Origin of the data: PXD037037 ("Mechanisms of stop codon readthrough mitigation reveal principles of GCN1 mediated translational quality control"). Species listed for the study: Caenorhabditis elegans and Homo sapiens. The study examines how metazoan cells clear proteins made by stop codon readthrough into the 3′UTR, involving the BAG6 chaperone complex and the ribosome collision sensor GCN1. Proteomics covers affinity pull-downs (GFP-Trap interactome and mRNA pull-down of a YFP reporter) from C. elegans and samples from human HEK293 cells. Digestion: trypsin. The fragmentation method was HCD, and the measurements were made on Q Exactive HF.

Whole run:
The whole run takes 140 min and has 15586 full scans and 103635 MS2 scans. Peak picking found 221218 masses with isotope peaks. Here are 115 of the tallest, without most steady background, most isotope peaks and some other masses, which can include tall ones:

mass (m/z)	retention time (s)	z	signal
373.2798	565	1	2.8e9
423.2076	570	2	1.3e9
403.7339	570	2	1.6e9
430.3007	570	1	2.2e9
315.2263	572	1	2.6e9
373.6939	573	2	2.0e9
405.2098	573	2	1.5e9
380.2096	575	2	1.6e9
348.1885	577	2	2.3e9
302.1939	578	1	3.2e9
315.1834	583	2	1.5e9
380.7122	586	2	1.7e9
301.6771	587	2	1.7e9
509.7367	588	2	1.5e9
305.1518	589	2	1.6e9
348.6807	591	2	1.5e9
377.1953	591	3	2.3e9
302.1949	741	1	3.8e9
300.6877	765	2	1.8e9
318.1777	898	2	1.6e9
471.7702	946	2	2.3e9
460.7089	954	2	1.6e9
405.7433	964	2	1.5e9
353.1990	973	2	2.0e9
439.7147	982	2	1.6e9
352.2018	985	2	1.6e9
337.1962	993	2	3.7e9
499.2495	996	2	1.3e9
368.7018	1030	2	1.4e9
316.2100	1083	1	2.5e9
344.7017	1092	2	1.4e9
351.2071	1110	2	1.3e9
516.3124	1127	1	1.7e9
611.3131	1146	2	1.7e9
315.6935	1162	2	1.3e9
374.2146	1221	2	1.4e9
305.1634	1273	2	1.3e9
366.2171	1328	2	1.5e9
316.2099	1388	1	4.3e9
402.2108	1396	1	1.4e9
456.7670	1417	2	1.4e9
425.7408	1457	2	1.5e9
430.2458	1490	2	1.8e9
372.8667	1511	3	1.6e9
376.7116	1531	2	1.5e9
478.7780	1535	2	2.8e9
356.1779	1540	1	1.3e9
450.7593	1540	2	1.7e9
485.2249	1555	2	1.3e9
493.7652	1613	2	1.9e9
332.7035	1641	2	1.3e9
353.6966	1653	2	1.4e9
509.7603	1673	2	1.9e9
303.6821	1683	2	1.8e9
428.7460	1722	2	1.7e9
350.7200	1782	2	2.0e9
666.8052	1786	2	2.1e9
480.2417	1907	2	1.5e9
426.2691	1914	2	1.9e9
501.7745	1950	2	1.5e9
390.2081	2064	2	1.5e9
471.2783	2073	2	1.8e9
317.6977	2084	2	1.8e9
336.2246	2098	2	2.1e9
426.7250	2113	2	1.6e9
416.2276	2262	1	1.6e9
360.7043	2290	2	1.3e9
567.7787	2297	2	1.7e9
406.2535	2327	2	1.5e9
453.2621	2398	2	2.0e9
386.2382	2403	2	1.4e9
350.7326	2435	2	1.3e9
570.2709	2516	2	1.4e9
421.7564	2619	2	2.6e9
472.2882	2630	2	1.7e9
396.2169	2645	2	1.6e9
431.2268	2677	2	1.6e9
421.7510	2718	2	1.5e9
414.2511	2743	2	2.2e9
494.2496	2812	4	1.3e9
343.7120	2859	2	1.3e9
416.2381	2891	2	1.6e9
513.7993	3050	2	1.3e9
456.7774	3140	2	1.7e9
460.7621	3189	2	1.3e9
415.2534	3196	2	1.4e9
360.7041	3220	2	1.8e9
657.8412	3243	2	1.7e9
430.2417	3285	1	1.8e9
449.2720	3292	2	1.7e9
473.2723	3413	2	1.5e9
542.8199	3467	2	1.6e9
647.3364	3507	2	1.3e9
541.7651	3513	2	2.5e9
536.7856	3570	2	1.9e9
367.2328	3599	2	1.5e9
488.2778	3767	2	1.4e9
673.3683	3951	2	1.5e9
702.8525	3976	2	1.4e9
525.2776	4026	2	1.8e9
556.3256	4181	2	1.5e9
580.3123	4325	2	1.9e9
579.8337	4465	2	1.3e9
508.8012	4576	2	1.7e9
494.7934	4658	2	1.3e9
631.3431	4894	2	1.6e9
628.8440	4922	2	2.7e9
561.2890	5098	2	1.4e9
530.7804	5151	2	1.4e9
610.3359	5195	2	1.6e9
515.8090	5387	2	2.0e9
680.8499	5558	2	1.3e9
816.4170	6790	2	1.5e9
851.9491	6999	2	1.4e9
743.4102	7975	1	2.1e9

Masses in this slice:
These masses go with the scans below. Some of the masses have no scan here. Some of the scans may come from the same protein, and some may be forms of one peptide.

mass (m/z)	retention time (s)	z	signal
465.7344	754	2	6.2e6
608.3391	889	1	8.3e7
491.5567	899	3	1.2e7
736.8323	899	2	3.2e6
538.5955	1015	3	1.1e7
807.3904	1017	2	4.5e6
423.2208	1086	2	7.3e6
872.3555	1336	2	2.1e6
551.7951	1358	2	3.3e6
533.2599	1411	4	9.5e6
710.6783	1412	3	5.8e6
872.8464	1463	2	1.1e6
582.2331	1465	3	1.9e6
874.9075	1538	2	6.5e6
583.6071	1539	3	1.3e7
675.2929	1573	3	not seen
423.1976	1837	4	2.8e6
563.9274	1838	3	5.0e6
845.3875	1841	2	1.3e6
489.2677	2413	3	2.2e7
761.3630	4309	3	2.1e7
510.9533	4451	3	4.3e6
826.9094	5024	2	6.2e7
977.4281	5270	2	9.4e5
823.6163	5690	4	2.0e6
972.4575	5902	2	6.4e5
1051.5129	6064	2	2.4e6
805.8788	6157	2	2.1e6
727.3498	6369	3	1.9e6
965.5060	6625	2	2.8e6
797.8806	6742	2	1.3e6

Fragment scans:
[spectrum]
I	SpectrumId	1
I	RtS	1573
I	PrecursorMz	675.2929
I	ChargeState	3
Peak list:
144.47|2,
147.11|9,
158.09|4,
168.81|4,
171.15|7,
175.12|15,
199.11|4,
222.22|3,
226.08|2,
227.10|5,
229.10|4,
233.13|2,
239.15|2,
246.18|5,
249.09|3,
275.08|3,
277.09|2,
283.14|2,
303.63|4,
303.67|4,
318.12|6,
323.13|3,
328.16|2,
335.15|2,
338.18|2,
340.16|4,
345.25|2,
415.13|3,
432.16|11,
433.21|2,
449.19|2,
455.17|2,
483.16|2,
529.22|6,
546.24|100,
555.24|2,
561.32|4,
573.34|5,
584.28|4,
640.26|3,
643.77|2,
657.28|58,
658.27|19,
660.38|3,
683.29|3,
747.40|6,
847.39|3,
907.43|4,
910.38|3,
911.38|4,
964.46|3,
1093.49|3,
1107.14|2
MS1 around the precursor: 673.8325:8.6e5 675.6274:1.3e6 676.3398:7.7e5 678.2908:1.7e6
Matched peaks: 147.11 (y1), 246.18 (y2), 345.25 (y3), 573.34 (y5), 660.38 (y6), 747.40 (y7), 907.43 (y8), 964.46 (y9), 1093.49 (y10), 555.24 (b5), 683.29 (b6)
Likeliest peptide: AM[Oxidation]HQAQTM[Oxidation]EGC[Carbamidomethyl]SSPMVVK - 0.90
Protein: CUGBP Elav-like family member 1 (CELF1, Q92879, Homo sapiens)

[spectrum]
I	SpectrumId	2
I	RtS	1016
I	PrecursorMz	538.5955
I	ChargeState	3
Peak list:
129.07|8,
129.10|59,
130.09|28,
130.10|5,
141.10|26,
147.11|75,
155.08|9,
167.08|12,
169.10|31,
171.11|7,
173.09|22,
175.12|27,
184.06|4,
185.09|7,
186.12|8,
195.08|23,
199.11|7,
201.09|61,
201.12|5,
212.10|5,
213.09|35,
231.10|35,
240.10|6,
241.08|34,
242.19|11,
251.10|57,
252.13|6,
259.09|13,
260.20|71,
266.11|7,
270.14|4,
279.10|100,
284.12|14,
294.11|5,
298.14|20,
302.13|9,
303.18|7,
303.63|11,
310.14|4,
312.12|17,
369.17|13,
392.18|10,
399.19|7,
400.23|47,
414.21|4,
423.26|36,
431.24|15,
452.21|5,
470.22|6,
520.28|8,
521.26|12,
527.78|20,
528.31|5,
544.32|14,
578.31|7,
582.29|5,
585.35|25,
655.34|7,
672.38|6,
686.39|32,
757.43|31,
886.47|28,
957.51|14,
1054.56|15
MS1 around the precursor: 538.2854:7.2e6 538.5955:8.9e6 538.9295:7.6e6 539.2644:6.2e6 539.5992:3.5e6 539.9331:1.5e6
Matched peaks: 175.12 (y1), 303.18 (y2), 400.23 (y3), 585.35 (y5), 686.39 (y6), 757.43 (y7), 886.47 (y8), 957.51 (y9), 1054.56 (y10), 527.78 (y10++), 578.31 (y11++), 259.09 (b2), 241.08 (b2-H2O), 312.12 (b3-H2O), 231.10 (a2), 302.13 (a3), 252.13 (internal-TPA-H2O), 270.14 (internal-TPA), 298.14 (internal-PAE), 369.17 (internal-PAEA), 399.19 (internal-AETP), 470.22 (internal-PAEAT)
Likeliest peptide: EEAETPAEATGKPQR - 0.99
Protein: Protein KRI1 homolog (KRI1, Q8N9T8, Homo sapiens)

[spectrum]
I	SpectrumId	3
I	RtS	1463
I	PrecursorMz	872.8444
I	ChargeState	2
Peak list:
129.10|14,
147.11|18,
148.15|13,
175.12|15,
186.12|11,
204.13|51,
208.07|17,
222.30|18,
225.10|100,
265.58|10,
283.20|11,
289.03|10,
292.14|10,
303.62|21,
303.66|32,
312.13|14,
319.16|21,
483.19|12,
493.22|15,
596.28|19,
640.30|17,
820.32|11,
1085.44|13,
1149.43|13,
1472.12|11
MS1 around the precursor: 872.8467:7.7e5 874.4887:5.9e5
Matched peaks: 147.11 (y1), 204.13 (y2), 319.16 (y3), 493.22 (y5), 640.30 (y6), 1149.43 (y10), 225.10 (b2), 312.13 (b3), 483.19 (b5), 596.28 (b6), 129.10 (y1-H2O), 186.12 (y2-H2O), 820.32 (y15-H2O++)
Likeliest peptide: SHSGNISC[Carbamidomethyl]M[Oxidation]DFSSN[Deamidated]GK - 0.99
Protein: Transducin beta-like protein 2 (TBL2, Q9Y4P3, Homo sapiens)

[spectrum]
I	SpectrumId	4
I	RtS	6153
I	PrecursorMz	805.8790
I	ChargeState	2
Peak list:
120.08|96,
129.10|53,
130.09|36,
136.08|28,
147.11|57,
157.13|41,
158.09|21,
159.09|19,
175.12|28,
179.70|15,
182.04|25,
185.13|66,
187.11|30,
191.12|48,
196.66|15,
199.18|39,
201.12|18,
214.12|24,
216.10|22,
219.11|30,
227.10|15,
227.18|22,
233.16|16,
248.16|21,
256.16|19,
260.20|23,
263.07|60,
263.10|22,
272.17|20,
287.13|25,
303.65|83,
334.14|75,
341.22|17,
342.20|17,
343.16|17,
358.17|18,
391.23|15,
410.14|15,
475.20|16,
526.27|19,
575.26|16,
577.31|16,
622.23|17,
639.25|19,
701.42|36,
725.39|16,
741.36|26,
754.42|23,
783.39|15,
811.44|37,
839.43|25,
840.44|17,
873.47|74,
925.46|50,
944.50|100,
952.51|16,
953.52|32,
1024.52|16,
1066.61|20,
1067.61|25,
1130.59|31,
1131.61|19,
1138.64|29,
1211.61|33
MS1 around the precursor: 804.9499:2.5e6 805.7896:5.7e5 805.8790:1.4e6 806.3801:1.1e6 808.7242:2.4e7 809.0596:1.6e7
Matched peaks: 147.11 (y1), 260.20 (y2), 701.42 (y6), 873.47 (y8), 944.50 (y9), 1130.59 (y10), 219.11 (b2), 334.14 (b3), 129.10 (y1-H2O), 130.09 (y1-NH3), 191.12 (a2), 342.20 (internal-DLL), 343.16 (internal-NDL), 410.14 (internal-FDM[Oxidation]), 120.08 (Imm-F), 159.09 (Imm-W)
Likeliest peptide: AFDM[Oxidation]WAGDVNDLLK - 0.99
Protein: Protein FAM3A (FAM3A, P98173, Homo sapiens)

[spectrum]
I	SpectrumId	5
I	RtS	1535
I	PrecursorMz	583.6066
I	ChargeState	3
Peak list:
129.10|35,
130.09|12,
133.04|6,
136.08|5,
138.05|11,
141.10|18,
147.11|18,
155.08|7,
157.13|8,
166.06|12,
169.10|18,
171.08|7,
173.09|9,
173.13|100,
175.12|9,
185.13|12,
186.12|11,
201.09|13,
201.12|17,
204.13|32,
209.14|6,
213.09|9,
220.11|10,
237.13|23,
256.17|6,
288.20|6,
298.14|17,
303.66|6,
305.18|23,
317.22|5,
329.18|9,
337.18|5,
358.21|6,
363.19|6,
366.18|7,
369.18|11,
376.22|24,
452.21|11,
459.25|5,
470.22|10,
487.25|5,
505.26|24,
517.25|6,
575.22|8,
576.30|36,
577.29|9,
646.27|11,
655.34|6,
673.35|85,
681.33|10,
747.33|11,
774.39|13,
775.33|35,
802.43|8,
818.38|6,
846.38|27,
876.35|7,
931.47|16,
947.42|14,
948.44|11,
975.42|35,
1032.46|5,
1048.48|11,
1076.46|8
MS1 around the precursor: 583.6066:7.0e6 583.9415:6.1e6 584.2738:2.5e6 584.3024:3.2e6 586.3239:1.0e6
Matched peaks: 147.11 (y1), 204.13 (y2), 305.18 (y3), 376.22 (y4), 505.26 (y5), 576.30 (y6), 673.35 (y7), 337.18 (y7++), 774.39 (y8), 201.12 (b2), 517.25 (b4), 775.33 (b6), 846.38 (b7), 975.42 (b8), 1076.46 (b9), 129.10 (y1-H2O), 130.09 (y1-NH3), 186.12 (y2-H2O), 358.21 (y4-H2O), 487.25 (y5-H2O), 655.34 (y7-H2O), 173.13 (a2), 818.38 (a7), 947.42 (a8), 141.10 (internal-PA-CO), 155.08 (internal-AT-H2O), 169.10 (internal-PA), 173.09 (internal-AT), 201.09 (internal-EA), 298.14 (internal-PAE), 369.18 (internal-PAEA), 470.22 (internal-PAEAT), 575.22 (internal-C[Carbamidomethyl]REE), 133.04 (Imm-C(cam))
Likeliest peptide: SLC[Carbamidomethyl]REEAETPAEATGK - 0.99
Protein: Protein KRI1 homolog (KRI1, Q8N9T8, Homo sapiens)

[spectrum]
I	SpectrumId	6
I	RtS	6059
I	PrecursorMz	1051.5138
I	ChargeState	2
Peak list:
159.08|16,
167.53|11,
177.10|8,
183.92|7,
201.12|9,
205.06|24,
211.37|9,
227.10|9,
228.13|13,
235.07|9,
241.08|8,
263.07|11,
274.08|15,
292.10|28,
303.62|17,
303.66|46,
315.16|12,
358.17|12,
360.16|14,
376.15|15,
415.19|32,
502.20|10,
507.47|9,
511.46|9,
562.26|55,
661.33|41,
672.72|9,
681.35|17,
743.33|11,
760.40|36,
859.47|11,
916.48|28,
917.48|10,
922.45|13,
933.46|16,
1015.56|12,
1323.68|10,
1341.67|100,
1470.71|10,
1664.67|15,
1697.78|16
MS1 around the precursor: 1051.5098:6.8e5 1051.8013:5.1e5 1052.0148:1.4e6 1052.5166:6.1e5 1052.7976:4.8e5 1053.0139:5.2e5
Matched peaks: 358.17 (y3), 415.19 (y4), 562.26 (y5), 661.33 (y6), 760.40 (y7), 859.47 (y8), 916.48 (y9), 1015.56 (y10), 1341.67 (y13), 1470.71 (y14), 205.06 (b2), 292.10 (b3), 227.10 (y2-NH3), 274.08 (b3-H2O), 502.20 (b5-NH3), 743.33 (b7-H2O), 201.12 (internal-SL), 228.13 (internal-LN), 235.07 (internal-M[Oxidation]S), 315.16 (internal-SLN)
Likeliest peptide: GM[Oxidation]SLNLEPDNVGVVVFGND[Dehydrated]K - 0.90
Protein: ATP synthase F(1) complex subunit alpha, mitochondrial (ATP5F1A, P25705, Homo sapiens)

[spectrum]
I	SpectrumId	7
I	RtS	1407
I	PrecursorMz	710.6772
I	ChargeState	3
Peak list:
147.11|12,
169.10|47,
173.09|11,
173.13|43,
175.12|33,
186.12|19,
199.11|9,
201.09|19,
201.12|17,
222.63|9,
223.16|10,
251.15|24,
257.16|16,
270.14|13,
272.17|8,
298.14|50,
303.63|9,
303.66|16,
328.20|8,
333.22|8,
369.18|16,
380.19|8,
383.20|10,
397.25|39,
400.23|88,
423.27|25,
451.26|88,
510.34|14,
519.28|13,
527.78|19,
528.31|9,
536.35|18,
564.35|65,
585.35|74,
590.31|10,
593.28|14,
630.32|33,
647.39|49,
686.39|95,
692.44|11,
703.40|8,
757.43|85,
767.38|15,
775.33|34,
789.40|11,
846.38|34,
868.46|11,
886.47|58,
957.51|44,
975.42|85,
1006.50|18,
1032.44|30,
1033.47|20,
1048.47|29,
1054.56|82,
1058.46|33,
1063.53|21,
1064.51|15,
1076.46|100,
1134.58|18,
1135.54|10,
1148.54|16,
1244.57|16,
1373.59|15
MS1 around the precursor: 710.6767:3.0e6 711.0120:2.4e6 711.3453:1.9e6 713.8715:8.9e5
Compared with scan 5, this peptide measures about 381.21 Da heavier. Recurring here: scan 5's b2, b6, b7, b8 and b9. Shifted by that mass: scan 5's y2 to 585.35 (y5 here), y3 to 686.39 (y6 here), y4 to 757.43 (y7 here), y5 to 886.47 (y8 here), y6 to 957.51 (y9 here).
Matched peaks: 175.12 (y1), 400.23 (y3), 585.35 (y5), 686.39 (y6), 757.43 (y7), 886.47 (y8), 957.51 (y9), 1054.56 (y10), 527.78 (y10++), 201.12 (b2), 775.33 (b6), 846.38 (b7), 975.42 (b8), 1076.46 (b9), 1244.57 (b11), 1373.59 (b12), 383.20 (y3-NH3), 868.46 (y8-H2O), 519.28 (y10-NH3++), 1058.46 (b9-H2O), 173.13 (a2), 1048.47 (a9), 169.10 (internal-PA), 173.09 (internal-AT), 186.12 (internal-GK), 199.11 (internal-TP), 201.09 (internal-EA), 270.14 (internal-TPA), 298.14 (internal-PAE), 369.18 (internal-PAEA)
Likeliest peptide: SLC[Carbamidomethyl]REEAETPAEATGKPQR - 0.99
Protein: Protein KRI1 homolog (KRI1, Q8N9T8, Homo sapiens)

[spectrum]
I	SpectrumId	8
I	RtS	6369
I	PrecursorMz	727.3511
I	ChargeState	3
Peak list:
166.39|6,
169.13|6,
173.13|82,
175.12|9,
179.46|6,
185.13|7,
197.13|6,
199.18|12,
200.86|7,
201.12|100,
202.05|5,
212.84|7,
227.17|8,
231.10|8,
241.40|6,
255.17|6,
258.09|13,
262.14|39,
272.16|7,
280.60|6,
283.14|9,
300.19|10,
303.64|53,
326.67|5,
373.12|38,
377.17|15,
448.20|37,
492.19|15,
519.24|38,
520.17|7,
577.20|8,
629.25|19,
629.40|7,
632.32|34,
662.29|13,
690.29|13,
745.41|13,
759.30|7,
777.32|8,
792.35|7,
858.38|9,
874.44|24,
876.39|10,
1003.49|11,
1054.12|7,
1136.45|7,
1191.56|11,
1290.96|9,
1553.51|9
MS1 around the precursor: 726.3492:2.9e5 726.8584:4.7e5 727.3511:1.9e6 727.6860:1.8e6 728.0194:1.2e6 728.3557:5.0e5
Matched peaks: 262.14 (y2), 377.17 (y3), 448.20 (y4), 519.24 (y5), 632.32 (y6), 745.41 (y7), 874.44 (y8), 1003.49 (y9), 1191.56 (y11), 201.12 (b2), 300.19 (b3), 876.39 (b8), 858.38 (b8-H2O), 173.13 (a2), 169.13 (internal-VP-CO), 185.13 (internal-LA), 197.13 (internal-VP), 199.18 (internal-IL-CO), 227.17 (internal-IL), 231.10 (internal-TE), 258.09 (internal-PC[Carbamidomethyl]), 373.12 (internal-PC[Carbamidomethyl]D), 577.20 (internal-PC[Carbamidomethyl]DFG), 690.29 (internal-PC[Carbamidomethyl]DFGL)
Likeliest peptide: TVVPC[Carbamidomethyl]DFGLSTEEILAADDK - 0.99
Protein: Protein KRI1 homolog (KRI1, Q8N9T8, Homo sapiens)

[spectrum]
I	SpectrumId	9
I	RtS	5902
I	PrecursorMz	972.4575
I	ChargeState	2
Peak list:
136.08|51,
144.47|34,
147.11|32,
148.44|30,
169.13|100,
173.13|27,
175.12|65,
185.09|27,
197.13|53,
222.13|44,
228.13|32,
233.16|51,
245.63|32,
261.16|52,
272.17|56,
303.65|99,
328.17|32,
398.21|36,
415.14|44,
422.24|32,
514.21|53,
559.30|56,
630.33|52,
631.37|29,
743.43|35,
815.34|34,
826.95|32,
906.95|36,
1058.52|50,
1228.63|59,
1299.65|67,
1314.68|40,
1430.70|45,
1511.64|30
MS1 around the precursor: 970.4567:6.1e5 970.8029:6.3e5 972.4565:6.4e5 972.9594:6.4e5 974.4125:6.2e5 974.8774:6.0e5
Matched peaks: 147.11 (y1), 422.24 (y3), 559.30 (y4), 630.33 (y5), 743.43 (y6), 1058.52 (y9), 1228.63 (y11), 1299.65 (y12), 1430.70 (y13), 415.14 (b4), 514.21 (b5), 228.13 (internal-GIG), 328.17 (internal-PVM)
Likeliest peptide: DSDPVMAGIGEEIAHFQK - 0.98
Protein: Nuclear pore complex protein Nup214 (NUP214, P35658, Homo sapiens)

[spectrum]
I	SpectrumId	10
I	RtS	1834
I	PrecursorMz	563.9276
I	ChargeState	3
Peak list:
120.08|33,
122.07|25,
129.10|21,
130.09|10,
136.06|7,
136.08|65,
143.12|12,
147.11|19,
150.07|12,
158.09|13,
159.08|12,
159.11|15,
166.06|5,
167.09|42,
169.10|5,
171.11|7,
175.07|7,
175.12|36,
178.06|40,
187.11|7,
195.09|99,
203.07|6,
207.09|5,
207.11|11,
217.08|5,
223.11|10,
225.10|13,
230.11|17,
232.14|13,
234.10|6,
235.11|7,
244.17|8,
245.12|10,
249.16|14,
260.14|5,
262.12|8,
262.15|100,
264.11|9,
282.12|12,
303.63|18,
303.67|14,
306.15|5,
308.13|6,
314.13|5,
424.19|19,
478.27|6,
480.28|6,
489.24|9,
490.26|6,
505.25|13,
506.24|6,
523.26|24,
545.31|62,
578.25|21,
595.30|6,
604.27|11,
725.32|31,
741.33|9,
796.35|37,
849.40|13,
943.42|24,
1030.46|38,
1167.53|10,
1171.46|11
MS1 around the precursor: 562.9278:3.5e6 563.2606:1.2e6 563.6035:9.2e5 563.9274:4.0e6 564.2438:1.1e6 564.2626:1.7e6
Matched peaks: 175.12 (y1), 262.15 (y2), 578.25 (y5), 725.32 (y6), 796.35 (y7), 943.42 (y8), 1030.46 (y9), 195.09 (b2), 282.12 (b3), 424.19 (b5), 523.26 (b6), 158.09 (y1-NH3), 245.12 (y2-NH3), 264.11 (b3-H2O), 505.25 (b6-H2O), 167.09 (a2), 143.12 (internal-AV-CO), 159.08 (internal-SA), 171.11 (internal-AV), 175.07 (internal-DS-CO), 203.07 (internal-DS), 207.09 (internal-HS-H2O), 207.11 (internal-SF-CO), 225.10 (internal-HS), 230.11 (internal-SAA), 235.11 (internal-SF), 120.08 (Imm-F)
Likeliest peptide: GHSAAVHSFAFSNDSR - 0.99
Protein: Transducin beta-like protein 2 (TBL2, Q9Y4P3, Homo sapiens)

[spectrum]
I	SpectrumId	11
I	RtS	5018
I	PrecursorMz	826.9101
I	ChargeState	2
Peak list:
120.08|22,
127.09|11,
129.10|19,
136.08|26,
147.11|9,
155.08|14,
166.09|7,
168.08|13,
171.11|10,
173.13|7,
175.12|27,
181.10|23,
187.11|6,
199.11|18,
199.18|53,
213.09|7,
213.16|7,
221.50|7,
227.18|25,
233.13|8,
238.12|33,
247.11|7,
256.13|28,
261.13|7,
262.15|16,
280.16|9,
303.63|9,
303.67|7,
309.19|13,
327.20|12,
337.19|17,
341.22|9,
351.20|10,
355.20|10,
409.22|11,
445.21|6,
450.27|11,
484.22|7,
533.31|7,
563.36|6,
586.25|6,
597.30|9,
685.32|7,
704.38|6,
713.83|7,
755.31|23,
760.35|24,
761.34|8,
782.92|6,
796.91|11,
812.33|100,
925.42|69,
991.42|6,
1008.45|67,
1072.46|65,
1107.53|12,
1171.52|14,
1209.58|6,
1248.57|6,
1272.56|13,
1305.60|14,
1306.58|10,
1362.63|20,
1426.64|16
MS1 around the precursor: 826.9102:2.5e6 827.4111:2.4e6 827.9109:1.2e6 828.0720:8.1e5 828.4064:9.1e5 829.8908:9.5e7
Matched peaks: 175.12 (y1), 262.15 (y2), 409.22 (y3), 755.31 (y6), 812.33 (y7), 925.42 (y8), 1072.46 (y9), 1171.52 (y10), 1272.56 (y11), 685.32 (y12++), 1426.64 (y13), 713.83 (y13++), 227.18 (b2), 1008.45 (y9-CH4SO), 1107.53 (y10-CH4SO), 563.36 (b6-H2O), 199.18 (a2), 127.09 (internal-GP-CO), 155.08 (internal-GP), 171.11 (internal-LG), 181.10 (internal-PT-H2O), 199.11 (internal-PT), 238.12 (internal-GPT-H2O), 247.11 (internal-VM[Oxidation]), 256.13 (internal-GPT), 261.13 (internal-M[Oxidation]L), 355.20 (internal-GPTV), 445.21 (internal-PTVM[Oxidation]), 120.08 (Imm-F)
Likeliest peptide: LLGPTVM[Oxidation]LGGC[Carbamidomethyl]EFSR - 0.99
Protein: Protein KRI1 homolog (KRI1, Q8N9T8, Homo sapiens)

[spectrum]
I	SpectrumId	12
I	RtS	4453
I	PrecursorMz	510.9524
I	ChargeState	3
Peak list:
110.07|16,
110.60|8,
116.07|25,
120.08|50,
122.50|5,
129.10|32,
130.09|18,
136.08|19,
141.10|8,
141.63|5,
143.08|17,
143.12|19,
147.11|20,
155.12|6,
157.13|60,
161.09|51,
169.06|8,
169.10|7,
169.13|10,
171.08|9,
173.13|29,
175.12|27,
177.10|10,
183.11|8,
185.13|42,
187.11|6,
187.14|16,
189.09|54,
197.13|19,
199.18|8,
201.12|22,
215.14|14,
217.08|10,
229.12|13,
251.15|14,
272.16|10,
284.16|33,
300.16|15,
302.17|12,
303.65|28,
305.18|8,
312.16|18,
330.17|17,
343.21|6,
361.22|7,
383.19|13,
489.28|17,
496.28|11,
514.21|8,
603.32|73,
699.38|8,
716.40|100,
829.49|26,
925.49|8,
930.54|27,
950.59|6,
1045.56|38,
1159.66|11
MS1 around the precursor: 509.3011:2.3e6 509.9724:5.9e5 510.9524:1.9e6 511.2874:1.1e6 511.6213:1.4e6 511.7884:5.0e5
Matched peaks: 175.12 (y1), 361.22 (y2), 489.28 (y3), 603.32 (y4), 716.40 (y5), 829.49 (y6), 930.54 (y7), 1045.56 (y8), 189.09 (b2), 302.17 (b3), 343.21 (y2-H2O), 699.38 (y5-NH3), 171.08 (b2-H2O), 284.16 (b3-H2O), 161.09 (a2), 157.13 (internal-IA-CO), 173.13 (internal-SI-CO), 183.11 (internal-SI-H2O), 185.13 (internal-IA), 187.14 (internal-TI-CO), 197.13 (internal-TI-H2O), 201.12 (internal-SI), 215.14 (internal-TI), 217.08 (internal-DT), 229.12 (internal-ID), 272.16 (internal-SIA), 300.16 (internal-AID), 312.16 (internal-IDT-H2O), 330.17 (internal-IDT)
Likeliest peptide: TSIAIDTIINQK[Carboxymethyl]R - 0.75; else something unlisted - 0.25
Protein: ATP synthase F(1) complex subunit alpha, mitochondrial (ATP5F1A, P25705, Homo sapiens), if the peptide is right

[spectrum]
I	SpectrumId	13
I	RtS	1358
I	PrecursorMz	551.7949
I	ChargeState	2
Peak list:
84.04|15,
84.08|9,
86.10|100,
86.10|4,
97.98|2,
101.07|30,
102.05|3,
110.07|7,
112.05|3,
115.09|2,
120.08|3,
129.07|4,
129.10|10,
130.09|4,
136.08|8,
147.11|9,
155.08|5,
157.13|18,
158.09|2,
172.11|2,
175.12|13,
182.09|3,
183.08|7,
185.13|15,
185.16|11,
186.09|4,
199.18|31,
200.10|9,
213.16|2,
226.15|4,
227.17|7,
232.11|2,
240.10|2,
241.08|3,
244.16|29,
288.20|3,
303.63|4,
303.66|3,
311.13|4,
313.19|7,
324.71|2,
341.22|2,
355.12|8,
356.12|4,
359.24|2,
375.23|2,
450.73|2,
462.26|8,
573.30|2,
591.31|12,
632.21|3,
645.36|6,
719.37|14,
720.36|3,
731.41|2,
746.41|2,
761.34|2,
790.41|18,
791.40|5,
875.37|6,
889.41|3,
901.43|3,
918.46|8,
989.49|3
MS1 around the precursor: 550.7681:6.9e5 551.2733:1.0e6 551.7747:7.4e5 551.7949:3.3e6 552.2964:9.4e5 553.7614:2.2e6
Matched peaks: 175.12 (y1), 288.20 (y2), 375.23 (y3), 462.26 (y4), 591.31 (y5), 719.37 (y6), 790.41 (y7), 918.46 (y8), 989.49 (y9), 185.13 (b2), 313.19 (b3), 158.09 (y1-NH3), 573.30 (y5-H2O), 901.43 (y8-NH3), 450.73 (y8-H2O++), 157.13 (a2), 172.11 (internal-AQ-CO), 200.10 (internal-AQ), 84.04 (Imm-E-H2O), 86.10 (Imm-L/I), 101.07 (Imm-Q), 102.05 (Imm-E)
Likeliest peptide: LAQAQESSLR - 0.99
Protein: Centrobin (CNTROB, Q8N137, Homo sapiens)

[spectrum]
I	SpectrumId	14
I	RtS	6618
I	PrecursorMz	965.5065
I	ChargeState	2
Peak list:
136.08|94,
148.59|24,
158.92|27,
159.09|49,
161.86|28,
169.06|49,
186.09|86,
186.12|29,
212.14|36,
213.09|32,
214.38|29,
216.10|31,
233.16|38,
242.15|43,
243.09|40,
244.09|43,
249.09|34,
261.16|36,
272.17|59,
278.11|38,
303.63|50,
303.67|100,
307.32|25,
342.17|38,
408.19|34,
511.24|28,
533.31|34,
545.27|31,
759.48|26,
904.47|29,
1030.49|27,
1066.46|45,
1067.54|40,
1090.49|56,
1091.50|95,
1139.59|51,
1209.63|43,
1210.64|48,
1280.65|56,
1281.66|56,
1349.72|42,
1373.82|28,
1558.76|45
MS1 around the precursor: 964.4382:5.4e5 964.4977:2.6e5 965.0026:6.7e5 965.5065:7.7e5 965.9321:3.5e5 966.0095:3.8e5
Matched peaks: 533.31 (y4), 759.48 (y6), 1349.72 (y12), 261.16 (b2), 408.19 (b3), 233.16 (a2), 159.09 (Imm-W)
Likeliest peptide: FIM[Oxidation]TASSDTTVLIWSLK picked at isotope +1 - 0.75; else something unlisted - 0.25
Protein: Transducin beta-like protein 2 (TBL2, Q9Y4P3, Homo sapiens), if the peptide is right

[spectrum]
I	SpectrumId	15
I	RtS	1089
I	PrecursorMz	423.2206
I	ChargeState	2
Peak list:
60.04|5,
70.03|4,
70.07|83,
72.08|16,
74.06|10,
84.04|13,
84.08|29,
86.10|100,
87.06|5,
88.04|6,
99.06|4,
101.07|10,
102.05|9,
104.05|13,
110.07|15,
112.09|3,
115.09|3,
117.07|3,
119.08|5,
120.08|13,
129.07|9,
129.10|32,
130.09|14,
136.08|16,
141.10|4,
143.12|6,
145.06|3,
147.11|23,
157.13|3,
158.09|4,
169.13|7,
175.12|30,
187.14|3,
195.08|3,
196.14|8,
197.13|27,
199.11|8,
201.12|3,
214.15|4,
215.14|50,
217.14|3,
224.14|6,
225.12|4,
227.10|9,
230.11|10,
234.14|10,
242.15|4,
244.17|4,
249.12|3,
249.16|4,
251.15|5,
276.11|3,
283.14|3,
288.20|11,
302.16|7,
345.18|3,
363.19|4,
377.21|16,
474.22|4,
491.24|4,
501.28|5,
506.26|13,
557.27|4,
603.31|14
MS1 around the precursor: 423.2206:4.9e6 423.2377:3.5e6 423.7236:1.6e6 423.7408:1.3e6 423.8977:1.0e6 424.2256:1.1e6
Matched peaks: 175.12 (y1), 377.21 (y3), 506.26 (y4), 603.31 (y5), 302.16 (y5++), 158.09 (y1-NH3), 225.12 (b2-H2O), 102.05 (a1), 215.14 (a2), 199.11 (internal-PE-CO), 227.10 (internal-PE), 70.07 (Imm-P), 74.06 (Imm-T), 84.04 (Imm-E-H2O), 86.10 (Imm-L/I), 112.09 (Imm-R-NH3)
Likeliest peptide: EIPETTR - 0.95
Protein: U4/U6 small nuclear ribonucleoprotein Prp4 (PRPF4, O43172, Homo sapiens)

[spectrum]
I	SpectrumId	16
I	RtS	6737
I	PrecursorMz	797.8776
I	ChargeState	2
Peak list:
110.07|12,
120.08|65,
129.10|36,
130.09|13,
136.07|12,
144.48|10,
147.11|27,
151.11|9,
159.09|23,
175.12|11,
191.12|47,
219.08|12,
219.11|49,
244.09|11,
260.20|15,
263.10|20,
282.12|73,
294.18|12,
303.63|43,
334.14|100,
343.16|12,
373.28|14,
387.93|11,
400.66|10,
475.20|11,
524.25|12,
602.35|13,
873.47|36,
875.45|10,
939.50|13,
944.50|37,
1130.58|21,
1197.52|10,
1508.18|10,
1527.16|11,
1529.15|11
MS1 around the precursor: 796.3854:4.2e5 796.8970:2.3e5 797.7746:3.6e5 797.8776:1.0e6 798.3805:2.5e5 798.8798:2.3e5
Against scan 4, this peptide measures about 16.00 Da lighter. Shared peaks include scan 4's b2, b3, y1, y2, y8, y9 and y10.
Matched peaks: 147.11 (y1), 260.20 (y2), 373.28 (y3), 602.35 (y5), 873.47 (y8), 944.50 (y9), 1130.58 (y10), 219.11 (b2), 334.14 (b3), 129.10 (y1-H2O), 130.09 (y1-NH3), 191.12 (a2), 244.09 (internal-AGD), 263.10 (internal-FD), 343.16 (internal-NDL), 120.08 (Imm-F), 159.09 (Imm-W)
Likeliest peptide: AFDMWAGDVNDLLK - 0.99
Protein: Protein FAM3A (FAM3A, P98173, Homo sapiens)

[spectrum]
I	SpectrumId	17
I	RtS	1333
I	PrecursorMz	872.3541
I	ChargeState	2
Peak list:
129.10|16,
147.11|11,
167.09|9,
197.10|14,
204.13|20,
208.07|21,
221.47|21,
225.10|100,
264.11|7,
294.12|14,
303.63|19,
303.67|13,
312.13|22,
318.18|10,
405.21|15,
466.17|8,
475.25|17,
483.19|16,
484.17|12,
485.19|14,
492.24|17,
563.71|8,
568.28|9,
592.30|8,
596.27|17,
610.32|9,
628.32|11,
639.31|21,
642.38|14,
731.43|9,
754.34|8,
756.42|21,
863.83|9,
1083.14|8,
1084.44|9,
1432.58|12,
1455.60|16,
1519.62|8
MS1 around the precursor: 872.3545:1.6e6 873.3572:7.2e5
Relative to scan 3, the neutral mass is about 0.98 Da lighter. Shared peaks include scan 3's b2, b3, b5, b6, y1 and y2. Moved by the same mass: that scan's y3 to 318.18, y5 to 492.24, y6 to 639.31.
Matched peaks: 147.11 (y1), 204.13 (y2), 318.18 (y3), 405.21 (y4), 492.24 (y5), 639.31 (y6), 754.34 (y7), 1432.58 (y13), 1519.62 (y14), 225.10 (b2), 312.13 (b3), 483.19 (b5), 596.27 (b6), 129.10 (y1-H2O), 294.12 (b3-H2O), 466.17 (b5-NH3), 197.10 (a2), 568.28 (a6), 863.83 (p-NH3++)
Likeliest peptide: SHSGNISC[Carbamidomethyl]M[Oxidation]DFSSNGK - 0.99
Protein: Transducin beta-like protein 2 (TBL2, Q9Y4P3, Homo sapiens)

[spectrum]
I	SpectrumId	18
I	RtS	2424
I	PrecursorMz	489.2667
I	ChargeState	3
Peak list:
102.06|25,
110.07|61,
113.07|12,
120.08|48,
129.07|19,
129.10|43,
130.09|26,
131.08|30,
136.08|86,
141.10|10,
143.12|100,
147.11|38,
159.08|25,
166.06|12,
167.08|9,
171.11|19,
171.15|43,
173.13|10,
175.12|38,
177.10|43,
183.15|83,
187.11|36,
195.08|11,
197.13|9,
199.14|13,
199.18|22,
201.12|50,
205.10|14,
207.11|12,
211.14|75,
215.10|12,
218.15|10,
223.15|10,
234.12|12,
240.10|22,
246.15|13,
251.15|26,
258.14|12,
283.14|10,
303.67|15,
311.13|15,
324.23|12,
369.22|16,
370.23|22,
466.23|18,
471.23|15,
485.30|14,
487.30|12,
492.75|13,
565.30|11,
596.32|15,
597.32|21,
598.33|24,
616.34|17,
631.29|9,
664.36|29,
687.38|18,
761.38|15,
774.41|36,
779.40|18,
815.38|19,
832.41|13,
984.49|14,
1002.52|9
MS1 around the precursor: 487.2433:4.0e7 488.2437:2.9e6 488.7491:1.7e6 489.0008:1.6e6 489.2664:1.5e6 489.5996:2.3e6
Matched peaks: 147.11 (y1), 218.15 (y2), 466.23 (y4), 565.30 (y5), 984.49 (y9), 492.75 (y9++), 159.08 (b2), 129.10 (y1-H2O), 130.09 (y1-NH3), 201.12 (y2-NH3), 597.32 (y11-NH3++), 131.08 (a2), 283.14 (internal-PAN), 324.23 (internal-PLL), 110.07 (Imm-H)
Likeliest peptide: ASPLLPANHVTM[Oxidation]AK - 0.90
Protein: Isoleucine--tRNA ligase, mitochondrial (IARS2, Q9NSE4, Homo sapiens)

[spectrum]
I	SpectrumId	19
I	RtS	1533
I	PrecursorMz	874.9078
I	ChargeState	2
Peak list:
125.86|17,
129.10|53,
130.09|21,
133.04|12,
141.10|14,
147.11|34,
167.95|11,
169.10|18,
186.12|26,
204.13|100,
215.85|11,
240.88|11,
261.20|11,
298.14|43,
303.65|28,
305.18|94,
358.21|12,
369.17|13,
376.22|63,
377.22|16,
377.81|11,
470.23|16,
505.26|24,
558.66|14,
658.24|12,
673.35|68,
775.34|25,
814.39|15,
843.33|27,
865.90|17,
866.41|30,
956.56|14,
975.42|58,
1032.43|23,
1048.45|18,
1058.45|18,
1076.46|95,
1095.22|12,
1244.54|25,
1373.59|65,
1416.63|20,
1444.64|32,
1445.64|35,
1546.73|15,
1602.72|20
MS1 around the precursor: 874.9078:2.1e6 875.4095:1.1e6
The same neutral mass as scan 5, in a different charge state and at about the same time. Shared peaks include that scan's b8, b9, y1, y2, y3, y4, y5 and y7.
Matched peaks: 147.11 (y1), 204.13 (y2), 305.18 (y3), 376.22 (y4), 505.26 (y5), 673.35 (y7), 775.34 (b6), 975.42 (b8), 1076.46 (b9), 1244.54 (b11), 1373.59 (b12), 1444.64 (b13), 1602.72 (b15), 129.10 (y1-H2O), 130.09 (y1-NH3), 186.12 (y2-H2O), 358.21 (y4-H2O), 1058.45 (b9-H2O), 865.90 (p-H2O++), 866.41 (p-NH3++), 141.10 (internal-PA-CO), 169.10 (internal-PA), 298.14 (internal-PAE), 369.17 (internal-PAEA), 470.23 (internal-PAEAT), 133.04 (Imm-C(cam)), 1445.64 (b13 M+1)
Likeliest peptide: SLC[Carbamidomethyl]REEAETPAEATGK - 0.99
Protein: Protein KRI1 homolog (KRI1, Q8N9T8, Homo sapiens)

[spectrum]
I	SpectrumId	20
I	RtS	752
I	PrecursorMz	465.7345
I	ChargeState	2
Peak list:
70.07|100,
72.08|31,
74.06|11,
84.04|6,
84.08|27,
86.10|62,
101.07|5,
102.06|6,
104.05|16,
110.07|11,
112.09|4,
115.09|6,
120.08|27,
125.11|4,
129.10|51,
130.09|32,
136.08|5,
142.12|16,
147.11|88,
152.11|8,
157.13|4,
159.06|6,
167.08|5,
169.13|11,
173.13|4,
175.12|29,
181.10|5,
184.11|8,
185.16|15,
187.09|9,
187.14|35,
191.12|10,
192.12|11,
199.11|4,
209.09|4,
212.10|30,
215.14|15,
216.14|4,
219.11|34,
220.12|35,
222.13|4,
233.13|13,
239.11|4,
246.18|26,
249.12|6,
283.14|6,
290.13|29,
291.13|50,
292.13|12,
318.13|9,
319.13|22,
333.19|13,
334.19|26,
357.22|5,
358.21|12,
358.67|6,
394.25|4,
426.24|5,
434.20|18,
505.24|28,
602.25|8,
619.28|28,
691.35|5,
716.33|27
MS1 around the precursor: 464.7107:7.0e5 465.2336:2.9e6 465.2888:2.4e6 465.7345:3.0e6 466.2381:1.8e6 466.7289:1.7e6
Matched peaks: 175.12 (y1), 434.20 (y4), 505.24 (y5), 619.28 (y6), 716.33 (y7), 358.67 (y7++), 215.14 (b2), 209.09 (y4-NH3++), 602.25 (y6-NH3), 187.14 (a2), 283.14 (internal-PNA), 70.07 (Imm-P), 74.06 (Imm-T), 86.10 (Imm-L/I), 112.09 (Imm-R-NH3)
Likeliest peptide: LTPNAGSDR - 0.99
Protein: E3 SUMO-protein ligase RanBP2 (RANBP2, P49792, Homo sapiens)

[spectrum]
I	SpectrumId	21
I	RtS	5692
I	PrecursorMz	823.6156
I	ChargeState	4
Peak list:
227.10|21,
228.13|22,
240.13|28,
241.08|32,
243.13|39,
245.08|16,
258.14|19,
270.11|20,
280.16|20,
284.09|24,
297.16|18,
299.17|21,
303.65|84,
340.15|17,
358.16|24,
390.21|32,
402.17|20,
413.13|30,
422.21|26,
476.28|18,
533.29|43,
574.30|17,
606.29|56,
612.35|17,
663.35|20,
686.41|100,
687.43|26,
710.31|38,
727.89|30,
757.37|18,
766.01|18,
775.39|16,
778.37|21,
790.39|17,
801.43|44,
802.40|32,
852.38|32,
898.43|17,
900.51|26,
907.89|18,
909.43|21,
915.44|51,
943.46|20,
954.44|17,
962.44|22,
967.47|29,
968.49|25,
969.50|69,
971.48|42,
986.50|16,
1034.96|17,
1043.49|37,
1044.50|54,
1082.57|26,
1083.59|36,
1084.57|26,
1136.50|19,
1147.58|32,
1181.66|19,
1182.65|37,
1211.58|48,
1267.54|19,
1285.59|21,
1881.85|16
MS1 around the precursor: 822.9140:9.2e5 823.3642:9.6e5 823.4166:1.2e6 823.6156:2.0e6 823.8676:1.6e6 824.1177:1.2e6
Matched peaks: 422.21 (y3), 663.35 (y5), 778.37 (y6), 915.44 (y7), 1043.49 (y8), 1211.58 (y10), 606.29 (y10++), 852.38 (y14++), 258.14 (b3), 1044.50 (b10), 1147.58 (y10-CH4SO), 907.89 (y15-H2O++), 1881.85 (y16-CH4SO), 240.13 (b3-H2O), 898.43 (b9-NH3), 297.16 (internal-PAQ), 340.15 (internal-DLE-H2O), 358.16 (internal-DLE)
Likeliest peptide: VTGNEMLGLEEGDLEDDFDPAQHDQLM[Oxidation]QK picked at isotope +1 - 0.90
Protein: Protein KRI1 homolog (KRI1, Q8N9T8, Homo sapiens)

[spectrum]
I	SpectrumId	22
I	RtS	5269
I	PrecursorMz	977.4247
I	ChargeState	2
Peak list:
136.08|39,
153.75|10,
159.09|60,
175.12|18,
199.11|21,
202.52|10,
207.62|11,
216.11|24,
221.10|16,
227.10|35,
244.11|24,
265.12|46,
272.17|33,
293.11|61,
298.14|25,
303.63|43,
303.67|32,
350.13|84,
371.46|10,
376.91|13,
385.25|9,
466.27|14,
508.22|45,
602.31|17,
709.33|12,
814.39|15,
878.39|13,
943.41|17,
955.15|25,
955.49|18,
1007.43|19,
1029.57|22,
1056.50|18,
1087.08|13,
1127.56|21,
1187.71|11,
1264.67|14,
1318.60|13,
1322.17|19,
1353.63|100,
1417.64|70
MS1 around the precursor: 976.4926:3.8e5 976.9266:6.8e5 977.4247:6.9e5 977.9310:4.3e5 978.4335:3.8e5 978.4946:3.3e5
Matched peaks: 175.12 (y1), 272.17 (y2), 385.25 (y3), 602.31 (y5), 878.39 (y7), 1007.43 (y8), 1417.64 (y12), 709.33 (y12++), 293.11 (b2), 350.13 (b3), 814.39 (y7-CH4SO), 265.12 (a2), 199.11 (internal-PE-CO), 216.11 (internal-GW-CO), 227.10 (internal-PE), 244.11 (internal-GW), 298.14 (internal-PEA), 136.08 (Imm-Y), 159.09 (Imm-W)
Likeliest peptide: YEGWPEALEM[Oxidation]EGC[Carbamidomethyl]IPR picked at isotope +1 - 0.99
Protein: Protein FAM3A (FAM3A, P98173, Homo sapiens)

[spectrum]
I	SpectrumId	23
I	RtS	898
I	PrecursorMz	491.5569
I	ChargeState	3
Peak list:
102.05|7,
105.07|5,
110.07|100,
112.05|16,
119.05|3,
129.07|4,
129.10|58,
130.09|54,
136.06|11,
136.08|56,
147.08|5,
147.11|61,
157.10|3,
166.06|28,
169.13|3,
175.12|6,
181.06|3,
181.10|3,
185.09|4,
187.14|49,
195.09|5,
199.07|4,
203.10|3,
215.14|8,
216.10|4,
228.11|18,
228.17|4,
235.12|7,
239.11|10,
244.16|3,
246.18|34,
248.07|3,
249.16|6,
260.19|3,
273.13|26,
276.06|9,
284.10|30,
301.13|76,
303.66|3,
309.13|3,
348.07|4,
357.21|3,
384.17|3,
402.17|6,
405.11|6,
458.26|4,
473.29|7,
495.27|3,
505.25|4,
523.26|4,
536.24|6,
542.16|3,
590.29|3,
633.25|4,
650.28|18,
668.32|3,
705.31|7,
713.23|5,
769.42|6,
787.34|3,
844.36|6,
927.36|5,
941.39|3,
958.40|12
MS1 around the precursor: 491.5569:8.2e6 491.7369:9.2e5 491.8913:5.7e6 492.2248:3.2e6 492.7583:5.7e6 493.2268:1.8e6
Matched peaks: 147.11 (y1), 246.18 (y2), 650.28 (y5), 787.34 (y6), 844.36 (y7), 958.40 (y8), 301.13 (b2), 402.17 (b3), 129.10 (y1-H2O), 130.09 (y1-NH3), 228.17 (y2-H2O), 357.21 (y3-H2O), 633.25 (y5-NH3), 941.39 (y8-NH3), 384.17 (b3-H2O), 668.32 (b6-H2O), 273.13 (a2), 187.14 (internal-TI-CO), 195.09 (internal-GH), 215.14 (internal-TI), 239.11 (internal-HT), 248.07 (internal-N[Deamidated]C[Carbamidomethyl]-CO), 276.06 (internal-N[Deamidated]C[Carbamidomethyl]), 309.13 (internal-NGH), 405.11 (internal-N[Deamidated]C[Carbamidomethyl]E), 102.05 (Imm-E), 110.07 (Imm-H), 136.08 (Imm-Y)
Likeliest peptide: YHTINGHN[Deamidated]C[Carbamidomethyl]EVK - 0.85; else something unlisted - 0.15
Protein: Heterogeneous nuclear ribonucleoprotein A3 (HNRNPA3, P51991, Homo sapiens)

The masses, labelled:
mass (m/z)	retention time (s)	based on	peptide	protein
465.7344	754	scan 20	LTPNAGSDR	RANBP2
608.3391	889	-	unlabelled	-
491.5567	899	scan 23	YHTINGHN[Deamidated]C[Carbamidomethyl]EVK	HNRNPA3
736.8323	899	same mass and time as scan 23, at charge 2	YHTINGHN[Deamidated]C[Carbamidomethyl]EVK	HNRNPA3
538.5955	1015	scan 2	EEAETPAEATGKPQR	KRI1
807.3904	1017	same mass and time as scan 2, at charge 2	EEAETPAEATGKPQR	KRI1
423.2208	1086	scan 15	EIPETTR	PRPF4
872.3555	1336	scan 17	SHSGNISC[Carbamidomethyl]M[Oxidation]DFSSNGK	TBL2
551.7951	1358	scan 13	LAQAQESSLR	CNTROB
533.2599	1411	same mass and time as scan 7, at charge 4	SLC[Carbamidomethyl]REEAETPAEATGKPQR	KRI1
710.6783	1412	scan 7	SLC[Carbamidomethyl]REEAETPAEATGKPQR	KRI1
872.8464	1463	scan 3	SHSGNISC[Carbamidomethyl]M[Oxidation]DFSSN[Deamidated]GK	TBL2
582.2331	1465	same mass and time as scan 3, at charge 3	SHSGNISC[Carbamidomethyl]M[Oxidation]DFSSN[Deamidated]GK	TBL2
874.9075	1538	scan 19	SLC[Carbamidomethyl]REEAETPAEATGK	KRI1
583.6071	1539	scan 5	SLC[Carbamidomethyl]REEAETPAEATGK	KRI1
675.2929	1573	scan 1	AM[Oxidation]HQAQTM[Oxidation]EGC[Carbamidomethyl]SSPMVVK	CELF1
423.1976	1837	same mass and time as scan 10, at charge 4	GHSAAVHSFAFSNDSR	TBL2
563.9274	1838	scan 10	GHSAAVHSFAFSNDSR	TBL2
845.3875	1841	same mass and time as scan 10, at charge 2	GHSAAVHSFAFSNDSR	TBL2
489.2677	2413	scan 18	ASPLLPANHVTM[Oxidation]AK	IARS2
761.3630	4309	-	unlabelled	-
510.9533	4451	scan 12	TSIAIDTIINQK[Carboxymethyl]R (uncertain)	ATP5F1A, if the peptide is right
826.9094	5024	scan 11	LLGPTVM[Oxidation]LGGC[Carbamidomethyl]EFSR	KRI1
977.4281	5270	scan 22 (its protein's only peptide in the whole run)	YEGWPEALEM[Oxidation]EGC[Carbamidomethyl]IPR picked at isotope +1	FAM3A (rests on one peptide)
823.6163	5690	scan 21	VTGNEMLGLEEGDLEDDFDPAQHDQLM[Oxidation]QK picked at isotope +1	KRI1
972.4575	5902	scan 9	DSDPVMAGIGEEIAHFQK	NUP214
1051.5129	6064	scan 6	GM[Oxidation]SLNLEPDNVGVVVFGND[Dehydrated]K	ATP5F1A
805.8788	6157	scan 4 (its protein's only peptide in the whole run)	AFDM[Oxidation]WAGDVNDLLK	FAM3A (rests on one peptide)
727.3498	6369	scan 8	TVVPC[Carbamidomethyl]DFGLSTEEILAADDK	KRI1
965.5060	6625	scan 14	FIM[Oxidation]TASSDTTVLIWSLK picked at isotope +1 (uncertain)	TBL2, if the peptide is right
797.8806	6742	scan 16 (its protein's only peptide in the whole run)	AFDMWAGDVNDLLK	FAM3A (rests on one peptide)

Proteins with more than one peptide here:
- Scans 2, 5, 7, 8, 11, 19 and 21: 6 peptides of Protein KRI1 homolog (KRI1, Q8N9T8, Homo sapiens). These scans cover residues 371-399, 527-546, 589-607 and 657-671 of its 703 residues.
- Scans 3, 10 and 17: 2 peptides of Transducin beta-like protein 2 (TBL2, Q9Y4P3, Homo sapiens). These scans cover residues 88-103 and 277-292 of its 447 residues. Scan 14 may belong here too.
- Scans 4, 16 and 22: 2 peptides of Protein FAM3A (FAM3A, P98173, Homo sapiens). These scans cover residues 122-135 and 210-225 of its 230 residues.